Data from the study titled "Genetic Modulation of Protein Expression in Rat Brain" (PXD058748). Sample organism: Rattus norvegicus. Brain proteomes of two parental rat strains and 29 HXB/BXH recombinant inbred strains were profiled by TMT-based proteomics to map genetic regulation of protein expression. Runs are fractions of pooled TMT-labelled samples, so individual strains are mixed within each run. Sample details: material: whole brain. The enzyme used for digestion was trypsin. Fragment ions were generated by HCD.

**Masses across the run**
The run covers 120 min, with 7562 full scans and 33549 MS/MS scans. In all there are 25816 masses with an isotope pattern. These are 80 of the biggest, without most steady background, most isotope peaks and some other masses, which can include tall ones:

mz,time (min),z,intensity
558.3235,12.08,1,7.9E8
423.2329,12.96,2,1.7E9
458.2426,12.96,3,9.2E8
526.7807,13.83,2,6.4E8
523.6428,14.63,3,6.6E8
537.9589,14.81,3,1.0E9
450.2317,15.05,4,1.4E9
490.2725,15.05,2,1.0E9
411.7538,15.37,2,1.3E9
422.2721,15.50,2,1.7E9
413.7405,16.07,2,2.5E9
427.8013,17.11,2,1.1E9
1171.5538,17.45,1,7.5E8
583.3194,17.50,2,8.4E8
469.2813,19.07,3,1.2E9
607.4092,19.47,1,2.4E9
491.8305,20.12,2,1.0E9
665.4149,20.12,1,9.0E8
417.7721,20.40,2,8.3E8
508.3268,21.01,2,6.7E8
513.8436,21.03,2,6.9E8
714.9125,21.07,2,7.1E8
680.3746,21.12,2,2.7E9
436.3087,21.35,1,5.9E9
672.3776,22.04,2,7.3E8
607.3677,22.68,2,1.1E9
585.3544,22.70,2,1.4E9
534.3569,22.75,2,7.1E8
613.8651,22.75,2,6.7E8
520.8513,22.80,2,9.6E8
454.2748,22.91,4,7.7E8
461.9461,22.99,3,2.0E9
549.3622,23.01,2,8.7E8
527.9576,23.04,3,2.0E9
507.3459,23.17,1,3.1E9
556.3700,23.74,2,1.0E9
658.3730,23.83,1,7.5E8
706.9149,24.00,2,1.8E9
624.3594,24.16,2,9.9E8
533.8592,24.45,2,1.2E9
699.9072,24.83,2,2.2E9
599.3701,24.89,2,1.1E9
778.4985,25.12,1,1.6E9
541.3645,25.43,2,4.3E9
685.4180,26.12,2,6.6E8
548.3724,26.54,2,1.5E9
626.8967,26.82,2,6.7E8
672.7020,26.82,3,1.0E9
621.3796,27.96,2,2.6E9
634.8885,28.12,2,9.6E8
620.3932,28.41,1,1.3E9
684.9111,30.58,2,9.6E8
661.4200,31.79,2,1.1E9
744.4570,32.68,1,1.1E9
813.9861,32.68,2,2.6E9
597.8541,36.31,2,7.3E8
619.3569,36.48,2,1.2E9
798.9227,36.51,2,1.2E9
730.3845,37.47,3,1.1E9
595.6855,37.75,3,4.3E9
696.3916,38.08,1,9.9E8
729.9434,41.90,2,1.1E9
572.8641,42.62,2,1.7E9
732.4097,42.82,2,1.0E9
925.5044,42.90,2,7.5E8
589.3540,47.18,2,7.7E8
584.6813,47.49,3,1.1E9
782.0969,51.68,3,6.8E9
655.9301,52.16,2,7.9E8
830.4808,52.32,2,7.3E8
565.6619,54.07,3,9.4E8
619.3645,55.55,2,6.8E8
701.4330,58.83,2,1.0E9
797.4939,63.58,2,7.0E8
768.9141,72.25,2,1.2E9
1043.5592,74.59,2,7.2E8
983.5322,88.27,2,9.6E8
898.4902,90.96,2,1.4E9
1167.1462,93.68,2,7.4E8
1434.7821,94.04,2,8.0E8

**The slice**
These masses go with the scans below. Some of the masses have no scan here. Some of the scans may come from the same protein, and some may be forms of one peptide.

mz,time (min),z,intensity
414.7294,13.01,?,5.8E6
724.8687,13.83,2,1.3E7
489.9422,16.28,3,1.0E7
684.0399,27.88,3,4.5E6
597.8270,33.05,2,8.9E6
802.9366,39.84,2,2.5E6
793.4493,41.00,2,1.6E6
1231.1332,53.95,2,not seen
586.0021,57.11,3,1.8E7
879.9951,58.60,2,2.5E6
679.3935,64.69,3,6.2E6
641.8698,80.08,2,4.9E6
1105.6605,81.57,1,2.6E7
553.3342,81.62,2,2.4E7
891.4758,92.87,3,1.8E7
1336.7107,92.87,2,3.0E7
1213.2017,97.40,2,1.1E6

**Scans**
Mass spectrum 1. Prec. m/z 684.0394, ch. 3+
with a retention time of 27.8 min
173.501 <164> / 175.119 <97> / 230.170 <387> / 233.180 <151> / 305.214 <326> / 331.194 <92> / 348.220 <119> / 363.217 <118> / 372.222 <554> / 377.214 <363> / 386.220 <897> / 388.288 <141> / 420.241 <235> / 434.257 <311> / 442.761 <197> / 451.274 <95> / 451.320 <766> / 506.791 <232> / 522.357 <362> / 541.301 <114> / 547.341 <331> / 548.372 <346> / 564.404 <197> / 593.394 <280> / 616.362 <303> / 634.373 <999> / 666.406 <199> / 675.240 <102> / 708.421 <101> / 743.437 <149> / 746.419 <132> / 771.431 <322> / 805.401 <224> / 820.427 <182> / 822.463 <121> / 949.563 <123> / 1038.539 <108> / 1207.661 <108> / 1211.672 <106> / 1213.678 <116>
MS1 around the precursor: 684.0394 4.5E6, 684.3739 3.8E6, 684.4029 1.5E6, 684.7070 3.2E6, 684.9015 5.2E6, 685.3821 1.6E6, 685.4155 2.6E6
Potential peptides: {"(tmtpro)-ELSHLQSENDAAK(tmtpro)": "near certain"}
Protein: Kinesin heavy chain isoform 5A (Kif5a, Q6QLM7)
Identified fragments:
ion	m/z
y1	451.320
y2	522.357
y3	593.394
y4	708.421
y5	822.463
y7	1038.539
b1	434.257
b2	547.341
b3	634.373
b4	771.431
b4^2	386.220
b5^2	442.761
b6^2	506.791
b3-H2O	616.362
b4-H2O^2	377.214
b7-H2O^2	541.301
a4	743.437
tag ion	305.214

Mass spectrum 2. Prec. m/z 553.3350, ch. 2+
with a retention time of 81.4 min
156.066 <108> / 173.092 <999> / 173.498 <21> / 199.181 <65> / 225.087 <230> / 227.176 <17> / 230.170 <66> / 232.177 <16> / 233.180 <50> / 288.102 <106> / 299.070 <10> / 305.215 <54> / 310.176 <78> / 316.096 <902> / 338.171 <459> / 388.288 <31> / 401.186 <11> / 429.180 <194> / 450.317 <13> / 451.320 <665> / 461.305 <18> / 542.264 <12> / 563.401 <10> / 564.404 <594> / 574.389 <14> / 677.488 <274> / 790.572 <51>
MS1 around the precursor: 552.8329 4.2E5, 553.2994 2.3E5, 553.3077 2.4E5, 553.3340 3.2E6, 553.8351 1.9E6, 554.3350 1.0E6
Potential peptides: {"(ac)-MSAPLLK(tmtpro)": "very likely"}
Protein: Noelin-3 (Olfm3, P63057)
Identified fragments:
ion	m/z
y1	451.320
y2	564.404
y3	677.488
b4	429.180
b5	542.264
a4	401.186
tag ion	305.215

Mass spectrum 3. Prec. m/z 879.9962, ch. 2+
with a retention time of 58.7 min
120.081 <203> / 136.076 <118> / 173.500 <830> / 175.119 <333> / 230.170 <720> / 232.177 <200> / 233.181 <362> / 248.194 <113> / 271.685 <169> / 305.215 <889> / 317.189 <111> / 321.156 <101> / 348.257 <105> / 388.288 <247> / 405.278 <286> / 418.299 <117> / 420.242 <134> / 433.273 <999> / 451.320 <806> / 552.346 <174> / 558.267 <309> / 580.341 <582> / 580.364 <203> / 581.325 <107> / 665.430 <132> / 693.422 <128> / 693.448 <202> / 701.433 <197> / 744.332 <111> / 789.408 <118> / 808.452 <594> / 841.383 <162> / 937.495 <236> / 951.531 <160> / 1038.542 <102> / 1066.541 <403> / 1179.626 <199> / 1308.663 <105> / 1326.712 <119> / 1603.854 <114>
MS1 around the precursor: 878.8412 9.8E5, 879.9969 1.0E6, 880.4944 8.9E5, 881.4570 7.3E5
Potential peptides: {"(tmtpro)-QFIDEELEK(tmtpro)": "very likely"}
Protein: Histone-lysine N-methyltransferase SETDB1 (Setdb1, D4A081)
Identified fragments:
ion	m/z
y1	451.320
y2	580.364
y3	693.448
y5	951.531
y8	1326.712
b1	433.273
b2	580.341
b3	693.422
b4	808.452
b5	937.495
b6	1066.541
b7	1179.626
b8	1308.663
y7-H2O^2	581.325
a1	405.278
a2	552.346
a3	665.430
a6	1038.542
F immonium	120.081
tag ion	305.215

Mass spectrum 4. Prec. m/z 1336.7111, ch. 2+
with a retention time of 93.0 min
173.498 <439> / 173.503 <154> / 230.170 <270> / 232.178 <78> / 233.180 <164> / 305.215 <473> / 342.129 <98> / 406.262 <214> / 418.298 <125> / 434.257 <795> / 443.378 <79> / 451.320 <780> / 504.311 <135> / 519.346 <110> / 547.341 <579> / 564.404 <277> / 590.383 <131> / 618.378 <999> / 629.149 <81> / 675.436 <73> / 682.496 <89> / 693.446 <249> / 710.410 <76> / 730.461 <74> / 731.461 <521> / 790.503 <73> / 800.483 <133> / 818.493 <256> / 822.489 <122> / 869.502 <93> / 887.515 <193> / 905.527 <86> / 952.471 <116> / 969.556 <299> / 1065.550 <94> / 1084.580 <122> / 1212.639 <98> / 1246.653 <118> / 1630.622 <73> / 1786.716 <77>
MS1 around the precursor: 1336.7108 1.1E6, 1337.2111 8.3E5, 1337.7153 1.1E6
Potential peptides: {"(tmtpro)-ELALSSPEDLTQDFEELK(tmtpro)": "near certain"}
Protein: Microtubule-associated protein 1A (Map1a, P34926)
Identified fragments:
ion	m/z
y1	451.320
y2	564.404
y3	693.446
y4	822.489
y5	969.556
y6	1084.580
y7	1212.639
b1	434.257
b2	547.341
b3	618.378
b4	731.461
b5	818.493
b6	905.527
b9	1246.653
y3-H2O	675.436
b5-H2O	800.483
b6-H2O	887.515
a1	406.262
a2	519.346
a3	590.383
a5	790.503
PED internal	342.129
tag ion	305.215

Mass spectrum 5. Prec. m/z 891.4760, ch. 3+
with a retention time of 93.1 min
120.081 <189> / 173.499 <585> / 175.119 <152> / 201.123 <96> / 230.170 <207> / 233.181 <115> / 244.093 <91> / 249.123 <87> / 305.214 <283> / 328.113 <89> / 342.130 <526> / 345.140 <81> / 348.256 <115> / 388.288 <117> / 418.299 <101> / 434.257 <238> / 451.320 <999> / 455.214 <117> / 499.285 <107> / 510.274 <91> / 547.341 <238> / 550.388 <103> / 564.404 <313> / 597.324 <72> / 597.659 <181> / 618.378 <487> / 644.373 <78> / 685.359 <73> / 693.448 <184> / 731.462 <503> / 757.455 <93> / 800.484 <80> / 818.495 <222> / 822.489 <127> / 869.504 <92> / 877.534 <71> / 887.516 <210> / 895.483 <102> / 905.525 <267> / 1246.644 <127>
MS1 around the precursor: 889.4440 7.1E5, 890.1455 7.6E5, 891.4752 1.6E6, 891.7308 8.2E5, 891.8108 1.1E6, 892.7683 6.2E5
The same neutral mass as scan 4, in a different charge state and at about the same time. Recurring here: scan 4's b4, b5, b6, b9, y1, y2, y3 and y4.
Potential peptides: {"(tmtpro)-ELALSSPEDLTQDFEELK(tmtpro)": "near certain"}
Protein: Microtubule-associated protein 1A (Map1a, P34926)
Identified fragments:
ion	m/z
y1	451.320
y2	564.404
y3	693.448
y4	822.489
b1	434.257
b2	547.341
b3	618.378
b4	731.462
b5	818.495
b6	905.525
b9	1246.644
b5-H2O	800.484
b6-H2O	887.516
a6	877.534
LS internal	201.123
QD internal	244.093
PED internal	342.130
TQD internal	345.140
PEDL internal	455.214
F immonium	120.081
tag ion	305.214

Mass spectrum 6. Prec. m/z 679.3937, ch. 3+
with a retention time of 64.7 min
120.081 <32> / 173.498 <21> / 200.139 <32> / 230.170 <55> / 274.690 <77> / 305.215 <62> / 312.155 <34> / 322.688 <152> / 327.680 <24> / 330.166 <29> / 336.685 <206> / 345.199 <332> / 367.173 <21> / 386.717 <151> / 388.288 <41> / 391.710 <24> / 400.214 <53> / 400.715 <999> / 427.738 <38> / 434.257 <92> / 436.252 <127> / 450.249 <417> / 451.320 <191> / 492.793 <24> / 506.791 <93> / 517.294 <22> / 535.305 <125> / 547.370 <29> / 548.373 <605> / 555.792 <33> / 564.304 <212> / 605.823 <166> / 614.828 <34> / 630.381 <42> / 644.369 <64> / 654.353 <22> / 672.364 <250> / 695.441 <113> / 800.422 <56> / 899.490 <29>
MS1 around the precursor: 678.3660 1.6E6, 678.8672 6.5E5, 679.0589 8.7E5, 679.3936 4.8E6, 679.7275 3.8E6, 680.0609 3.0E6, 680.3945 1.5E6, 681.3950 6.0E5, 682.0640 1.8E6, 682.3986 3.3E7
Potential peptides: {"(tmtpro)-ETHQVLDTLFPK(tmtpro)": "near certain"}
Protein: RUS family member 1 (Rusf1, Q499P8)
Identified fragments:
ion	m/z
y1	451.320
y2	548.373
y2^2	274.690
y3	695.441
b1	434.257
b2	535.305
b3	672.364
b3^2	336.685
b4	800.422
b4^2	400.715
b5	899.490
b5^2	450.249
b6^2	506.791
b7^2	564.304
b8^2	614.828
b2-H2O	517.294
b3-H2O	654.353
b3-H2O^2	327.680
b4-H2O^2	391.710
b7-NH3^2	555.792
b8-H2O^2	605.823
a3	644.369
LDT-H2O internal	312.155
LDT internal	330.166
THQ internal	367.173
F immonium	120.081
tag ion	305.215

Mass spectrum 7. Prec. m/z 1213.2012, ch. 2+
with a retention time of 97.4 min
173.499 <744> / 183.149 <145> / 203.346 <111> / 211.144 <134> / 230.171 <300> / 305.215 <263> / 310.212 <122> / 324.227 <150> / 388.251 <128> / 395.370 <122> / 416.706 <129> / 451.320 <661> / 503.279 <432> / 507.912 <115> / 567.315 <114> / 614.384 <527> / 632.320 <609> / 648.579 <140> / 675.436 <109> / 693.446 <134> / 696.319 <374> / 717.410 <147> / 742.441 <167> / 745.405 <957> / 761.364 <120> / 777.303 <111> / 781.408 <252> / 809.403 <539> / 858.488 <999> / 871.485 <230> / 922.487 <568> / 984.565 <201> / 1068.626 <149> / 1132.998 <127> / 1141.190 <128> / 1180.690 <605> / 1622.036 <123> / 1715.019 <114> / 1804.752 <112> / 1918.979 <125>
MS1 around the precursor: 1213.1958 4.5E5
Potential peptides: {"(tmtpro)-M(ox)DELLPLIPVLEQYK(tmtpro)": "near certain"}
Protein: Noelin-3 (Olfm3, P63057)
Identified fragments:
ion	m/z
y1	451.320
y2	614.384
y3	742.441
y4	871.485
y5	984.565
y7	1180.690
b3	696.319
b4	809.403
b5	922.487
b2-CH4SO	503.279
b3-CH4SO	632.320
b4-CH4SO	745.405
b5-CH4SO	858.488
b7-CH4SO	1068.626
a4	781.408
IPV internal	310.212
LLP internal	324.227
PVLEQ internal	567.315
tag ion	305.215

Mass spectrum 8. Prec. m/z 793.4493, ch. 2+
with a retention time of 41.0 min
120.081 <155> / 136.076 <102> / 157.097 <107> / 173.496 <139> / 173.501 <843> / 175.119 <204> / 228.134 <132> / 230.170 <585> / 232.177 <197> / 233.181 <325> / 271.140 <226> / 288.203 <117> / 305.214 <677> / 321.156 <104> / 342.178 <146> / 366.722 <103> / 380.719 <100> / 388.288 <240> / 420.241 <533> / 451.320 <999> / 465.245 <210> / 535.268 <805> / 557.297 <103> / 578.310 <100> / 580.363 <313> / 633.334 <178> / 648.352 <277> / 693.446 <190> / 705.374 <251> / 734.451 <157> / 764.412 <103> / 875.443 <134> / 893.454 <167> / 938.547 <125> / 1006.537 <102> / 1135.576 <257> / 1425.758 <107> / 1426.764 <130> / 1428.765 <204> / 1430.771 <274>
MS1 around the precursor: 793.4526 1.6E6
Potential peptides: {"(tmtpro)-DDLGSTLEK(tmtpro)": "near certain"}
Protein: Isoform 2 of Core histone macro-H2A.1 (Macroh2a1, Q02874-1)
Identified fragments:
ion	m/z
y1	451.320
y2	580.363
y3	693.446
y6	938.547
b1	420.241
b2	535.268
b3	648.352
b4	705.374
b6	893.454
b7	1006.537
b8	1135.576
b6-H2O	875.443
tag ion	305.214

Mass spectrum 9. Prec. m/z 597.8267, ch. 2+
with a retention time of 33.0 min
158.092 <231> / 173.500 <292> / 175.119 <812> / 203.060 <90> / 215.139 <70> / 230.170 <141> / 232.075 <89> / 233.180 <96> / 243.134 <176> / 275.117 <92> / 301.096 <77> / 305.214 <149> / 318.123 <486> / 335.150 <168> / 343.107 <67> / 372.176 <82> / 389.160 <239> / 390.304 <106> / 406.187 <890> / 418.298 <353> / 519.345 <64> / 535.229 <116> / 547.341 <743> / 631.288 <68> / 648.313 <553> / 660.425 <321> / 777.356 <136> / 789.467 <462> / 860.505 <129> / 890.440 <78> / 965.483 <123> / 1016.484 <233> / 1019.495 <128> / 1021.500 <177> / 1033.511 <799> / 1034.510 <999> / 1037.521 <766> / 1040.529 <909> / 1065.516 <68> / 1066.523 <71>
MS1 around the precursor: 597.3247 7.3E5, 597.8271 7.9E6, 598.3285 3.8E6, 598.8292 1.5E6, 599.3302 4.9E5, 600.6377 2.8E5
Potential peptides: {"(tmtpro)-LELEAC(cam)R": "toss-up", "(tmtpro)-ELLEAC(cam)R": "long shot"}
Identified fragments for the first candidate:
ion	m/z
y1	175.119
y2	335.150
y3	406.187
y4	535.229
y5	648.313
y6	777.356
b1	418.298
b2	547.341
b3	660.425
b4	789.467
b5	860.505
y1-NH3	158.092
y2-NH3	318.123
y3-NH3	389.160
y5-NH3	631.288
a1	390.304
a2	519.345
EL-CO internal	215.139
AC(cam) internal	232.075
EL internal	243.134
ELE internal	372.176
tag ion	305.214

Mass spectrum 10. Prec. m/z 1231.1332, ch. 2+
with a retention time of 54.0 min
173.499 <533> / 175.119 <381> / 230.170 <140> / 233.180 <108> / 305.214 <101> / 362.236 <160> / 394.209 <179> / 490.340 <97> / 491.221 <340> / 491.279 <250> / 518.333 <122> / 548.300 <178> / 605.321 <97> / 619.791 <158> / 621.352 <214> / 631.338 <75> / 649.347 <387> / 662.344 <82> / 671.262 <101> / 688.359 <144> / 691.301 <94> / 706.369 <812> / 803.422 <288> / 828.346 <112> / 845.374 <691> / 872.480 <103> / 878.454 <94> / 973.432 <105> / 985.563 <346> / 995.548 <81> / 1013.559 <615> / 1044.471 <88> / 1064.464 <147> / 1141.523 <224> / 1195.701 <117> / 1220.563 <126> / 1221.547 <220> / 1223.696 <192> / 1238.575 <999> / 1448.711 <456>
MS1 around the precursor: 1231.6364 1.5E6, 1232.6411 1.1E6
Potential peptides: {"(tmtpro)-GEGTGPPLPLPPAQPGAESGGDR": "near certain"}
Protein: ATPase family AAA domain-containing protein 3A (Atad3a, Q3KRE0)
Identified fragments:
ion	m/z
y1	175.119
y5	491.221
y7	691.301
y9	845.374
y10	973.432
y11	1044.471
y12	1141.523
y13	1238.575
y13^2	619.791
y15	1448.711
y18^2	878.454
b1	362.236
b2	491.279
b3	548.300
b4	649.347
b5	706.369
b6	803.422
b8	1013.559
b10	1223.696
y9-NH3	828.346
y13-H2O	1220.563
y13-NH3	1221.547
b4-H2O	631.338
b5-H2O	688.359
b8-H2O	995.548
a4	621.352
a8	985.563
a10	1195.701
PPAQ internal	394.209
PPLPL internal	518.333
tag ion	305.214

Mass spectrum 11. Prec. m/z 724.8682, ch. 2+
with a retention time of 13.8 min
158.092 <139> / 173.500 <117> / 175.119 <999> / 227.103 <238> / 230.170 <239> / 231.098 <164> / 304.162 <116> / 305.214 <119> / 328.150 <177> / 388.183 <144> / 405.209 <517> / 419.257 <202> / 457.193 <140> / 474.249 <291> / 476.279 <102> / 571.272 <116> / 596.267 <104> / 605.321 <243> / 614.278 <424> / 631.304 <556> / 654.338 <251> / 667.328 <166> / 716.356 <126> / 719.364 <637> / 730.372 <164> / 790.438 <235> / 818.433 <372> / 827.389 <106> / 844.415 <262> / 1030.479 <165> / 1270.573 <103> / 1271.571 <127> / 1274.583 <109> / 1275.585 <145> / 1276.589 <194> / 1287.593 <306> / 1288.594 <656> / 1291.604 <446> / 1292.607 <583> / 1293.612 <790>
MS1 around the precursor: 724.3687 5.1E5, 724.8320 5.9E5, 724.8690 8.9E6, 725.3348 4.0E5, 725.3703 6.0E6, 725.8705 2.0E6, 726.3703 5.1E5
Potential peptides: {"(tmtpro)-NGENVPETER": "near certain"}
Protein: Kinesin heavy chain isoform 5A (Kif5a, Q6QLM7)
Identified fragments:
ion	m/z
y1	175.119
y2	304.162
y3	405.209
y5	631.304
y6	730.372
y7	844.415
y9	1030.479
b1	419.257
b2	476.279
b3	605.321
b4	719.364
b5	818.433
y1-NH3	158.092
y3-NH3	388.183
y5-NH3	614.278
y7-NH3	827.389
a5	790.438
prec-NH3^2	716.356
PE internal	227.103
ET internal	231.098
PET internal	328.150
PETE internal	457.193
tag ion	305.214

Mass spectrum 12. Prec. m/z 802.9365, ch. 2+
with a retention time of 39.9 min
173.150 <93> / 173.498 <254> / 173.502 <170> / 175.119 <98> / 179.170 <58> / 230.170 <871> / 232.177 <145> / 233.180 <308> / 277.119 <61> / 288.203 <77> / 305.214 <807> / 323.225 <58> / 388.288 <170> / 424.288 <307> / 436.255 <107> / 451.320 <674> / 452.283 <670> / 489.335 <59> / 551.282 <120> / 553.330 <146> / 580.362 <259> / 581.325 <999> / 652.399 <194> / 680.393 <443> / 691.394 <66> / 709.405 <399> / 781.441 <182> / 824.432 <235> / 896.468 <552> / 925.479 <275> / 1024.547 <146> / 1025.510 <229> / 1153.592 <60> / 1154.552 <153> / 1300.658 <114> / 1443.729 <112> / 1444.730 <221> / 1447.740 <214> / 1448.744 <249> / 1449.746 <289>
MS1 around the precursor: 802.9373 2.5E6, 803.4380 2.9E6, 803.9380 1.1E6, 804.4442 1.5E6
Potential peptides: {"(tmtpro)-FEVTDEEK(tmtpro)": "near certain"}
Protein: Transmembrane protein 134 (Tmem134, D3ZF56)
Identified fragments:
ion	m/z
y1	451.320
y2	580.362
y3	709.405
y4	824.432
y5	925.479
y6	1024.547
y7	1153.592
b1	452.283
b2	581.325
b3	680.393
b4	781.441
b5	896.468
b6	1025.510
b7	1154.552
y3-H2O	691.394
a1	424.288
a2	553.330
a3	652.399
tag ion	305.214

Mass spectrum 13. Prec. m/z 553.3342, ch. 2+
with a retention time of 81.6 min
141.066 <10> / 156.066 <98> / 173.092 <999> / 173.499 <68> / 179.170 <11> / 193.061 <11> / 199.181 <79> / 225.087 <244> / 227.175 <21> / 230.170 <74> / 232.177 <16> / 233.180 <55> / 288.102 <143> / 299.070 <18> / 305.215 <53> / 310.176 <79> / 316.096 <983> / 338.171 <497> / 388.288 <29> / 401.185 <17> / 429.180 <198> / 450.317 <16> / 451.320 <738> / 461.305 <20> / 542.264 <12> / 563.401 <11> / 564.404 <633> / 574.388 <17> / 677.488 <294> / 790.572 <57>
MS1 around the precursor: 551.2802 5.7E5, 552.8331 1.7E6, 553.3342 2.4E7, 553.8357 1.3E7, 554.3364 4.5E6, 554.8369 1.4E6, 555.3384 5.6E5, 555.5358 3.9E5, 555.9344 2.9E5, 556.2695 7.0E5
The same precursor as scan 2 and at about the same time. The peaks in common include scan 2's b4, b5, y1, y2 and y3.
Potential peptides: {"(ac)-MSAPLLK(tmtpro)": "very likely"}
Protein: Noelin-3 (Olfm3, P63057)
Identified fragments:
ion	m/z
y1	451.320
y2	564.404
y3	677.488
b4	429.180
b5	542.264
a4	401.185
tag ion	305.215

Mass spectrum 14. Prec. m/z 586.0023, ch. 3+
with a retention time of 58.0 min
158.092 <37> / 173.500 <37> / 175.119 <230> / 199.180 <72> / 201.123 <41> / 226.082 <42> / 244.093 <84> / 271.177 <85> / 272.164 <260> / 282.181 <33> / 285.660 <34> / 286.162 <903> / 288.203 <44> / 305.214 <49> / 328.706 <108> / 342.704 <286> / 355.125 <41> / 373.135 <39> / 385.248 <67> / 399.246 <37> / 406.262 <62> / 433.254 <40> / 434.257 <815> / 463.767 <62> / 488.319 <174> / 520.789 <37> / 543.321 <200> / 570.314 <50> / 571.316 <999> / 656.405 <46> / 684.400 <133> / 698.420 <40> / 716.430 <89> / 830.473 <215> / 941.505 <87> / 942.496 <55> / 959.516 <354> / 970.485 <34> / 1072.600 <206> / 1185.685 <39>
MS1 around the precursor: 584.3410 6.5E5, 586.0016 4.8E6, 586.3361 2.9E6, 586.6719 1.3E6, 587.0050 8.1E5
Potential peptides: {"(tmtpro)-EHLIENEVSILR": "near certain"}
Protein: Serine/threonine-protein kinase DCLK2 (Dclk2, Q5MPA9)
Identified fragments:
ion	m/z
y1	175.119
y2	288.203
y4	488.319
y6	716.430
y7	830.473
y8	959.516
y9	1072.600
y10	1185.685
b1	434.257
b2	571.316
b2^2	286.162
b3	684.400
b3^2	342.704
b4^2	399.246
b5^2	463.767
b6^2	520.789
y1-NH3	158.092
y2-NH3	271.177
y6-H2O	698.420
y8-H2O	941.505
y8-NH3	942.496
a1	406.262
a2	543.321
a3	656.405
SI internal	201.123
EN-H2O internal	226.082
EN internal	244.093
ENE-H2O internal	355.125
ENE internal	373.135
tag ion	305.214

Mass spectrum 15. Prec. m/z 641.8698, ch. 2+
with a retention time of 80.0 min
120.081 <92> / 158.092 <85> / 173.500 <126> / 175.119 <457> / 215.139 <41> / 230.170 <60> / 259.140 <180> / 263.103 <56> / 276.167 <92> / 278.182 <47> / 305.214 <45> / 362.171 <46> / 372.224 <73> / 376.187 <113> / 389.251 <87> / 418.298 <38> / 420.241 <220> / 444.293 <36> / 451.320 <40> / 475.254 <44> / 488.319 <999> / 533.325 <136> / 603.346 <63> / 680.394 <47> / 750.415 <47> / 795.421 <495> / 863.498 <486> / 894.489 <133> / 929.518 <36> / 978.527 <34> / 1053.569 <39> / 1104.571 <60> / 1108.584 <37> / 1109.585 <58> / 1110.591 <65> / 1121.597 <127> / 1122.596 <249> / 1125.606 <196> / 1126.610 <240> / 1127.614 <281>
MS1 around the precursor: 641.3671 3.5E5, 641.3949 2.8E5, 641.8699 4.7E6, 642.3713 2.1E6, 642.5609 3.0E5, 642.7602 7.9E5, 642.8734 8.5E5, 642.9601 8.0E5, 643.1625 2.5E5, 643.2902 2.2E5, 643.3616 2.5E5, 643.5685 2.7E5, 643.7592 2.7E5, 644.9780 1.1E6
Potential peptides: {"(tmtpro)-DIFDVLTR": "near certain"}
Protein: Myotubularin (Mtm1, Q6AXQ4)
Identified fragments:
ion	m/z
y1	175.119
y2	276.167
y3	389.251
y4	488.319
y5	603.346
y6	750.415
y7	863.498
b1	420.241
b2	533.325
b3	680.394
b4	795.421
b5	894.489
y1-NH3	158.092
y2-NH3	259.140
y3-NH3	372.224
LT internal	215.139
FD internal	263.103
FDV internal	362.171
IFD internal	376.187
IFDV internal	475.254
F immonium	120.081
tag ion	305.214

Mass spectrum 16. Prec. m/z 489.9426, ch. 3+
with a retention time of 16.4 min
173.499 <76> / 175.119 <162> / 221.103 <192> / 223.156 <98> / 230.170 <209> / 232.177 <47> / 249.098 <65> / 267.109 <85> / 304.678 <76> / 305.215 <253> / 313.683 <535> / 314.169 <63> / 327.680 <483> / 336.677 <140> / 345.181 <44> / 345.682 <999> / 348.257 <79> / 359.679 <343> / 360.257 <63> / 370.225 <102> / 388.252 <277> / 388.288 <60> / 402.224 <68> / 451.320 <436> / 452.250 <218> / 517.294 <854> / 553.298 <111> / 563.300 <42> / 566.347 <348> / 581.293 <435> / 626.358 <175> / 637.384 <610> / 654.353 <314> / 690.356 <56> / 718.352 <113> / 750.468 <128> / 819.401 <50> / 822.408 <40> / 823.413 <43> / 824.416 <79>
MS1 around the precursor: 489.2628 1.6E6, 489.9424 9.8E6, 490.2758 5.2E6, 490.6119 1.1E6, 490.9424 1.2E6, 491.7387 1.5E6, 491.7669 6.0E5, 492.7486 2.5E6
Potential peptides: {"(tmtpro)-M(ox)EHIADK(tmtpro)": "near certain"}
Protein: ATP-sensitive inward rectifier potassium channel 10 (Kcnj10, P49655)
Identified fragments:
ion	m/z
y1	451.320
y2	566.347
y3	637.384
y4	750.468
b1	452.250
b2	581.293
b3	718.352
b3^2	359.679
b2-CH4SO	517.294
b3-CH4SO	654.353
a2	553.298
a3	690.356
tag ion	305.215

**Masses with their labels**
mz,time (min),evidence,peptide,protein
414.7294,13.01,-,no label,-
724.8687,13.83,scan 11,(tmtpro)-NGENVPETER,Kif5a
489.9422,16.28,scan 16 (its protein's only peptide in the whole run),(tmtpro)-M(ox)EHIADK(tmtpro),Kcnj10 (rests on one peptide)
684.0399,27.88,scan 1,(tmtpro)-ELSHLQSENDAAK(tmtpro),Kif5a
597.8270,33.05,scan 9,(tmtpro)-LELEAC(cam)R (only a guess),-
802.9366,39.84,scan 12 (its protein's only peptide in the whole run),(tmtpro)-FEVTDEEK(tmtpro),Tmem134 (rests on one peptide)
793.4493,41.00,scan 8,(tmtpro)-DDLGSTLEK(tmtpro),Macroh2a1
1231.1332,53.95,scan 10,(tmtpro)-GEGTGPPLPLPPAQPGAESGGDR,Atad3a
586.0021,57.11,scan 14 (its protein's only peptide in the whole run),(tmtpro)-EHLIENEVSILR,Dclk2 (rests on one peptide)
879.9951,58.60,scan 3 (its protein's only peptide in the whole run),(tmtpro)-QFIDEELEK(tmtpro),Setdb1 (rests on one peptide)
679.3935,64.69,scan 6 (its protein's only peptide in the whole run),(tmtpro)-ETHQVLDTLFPK(tmtpro),Rusf1 (rests on one peptide)
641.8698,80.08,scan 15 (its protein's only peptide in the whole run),(tmtpro)-DIFDVLTR,Mtm1 (rests on one peptide)
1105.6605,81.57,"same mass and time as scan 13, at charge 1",(ac)-MSAPLLK(tmtpro),Olfm3
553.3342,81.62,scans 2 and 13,(ac)-MSAPLLK(tmtpro),Olfm3
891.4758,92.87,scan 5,(tmtpro)-ELALSSPEDLTQDFEELK(tmtpro),Map1a
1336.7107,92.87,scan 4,(tmtpro)-ELALSSPEDLTQDFEELK(tmtpro),Map1a
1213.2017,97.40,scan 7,(tmtpro)-M(ox)DELLPLIPVLEQYK(tmtpro),Olfm3

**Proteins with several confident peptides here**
- Scans 1 and 11: 2 peptides of Kinesin heavy chain isoform 5A (Kif5a, Q6QLM7). These scans cover residues 372-381 and 469-481 of its 1027 residues.
- Scans 2, 7 and 13: 2 peptides of Noelin-3 (Olfm3, P63057). These scans cover residues 1-7 and 150-164 of its 478 residues.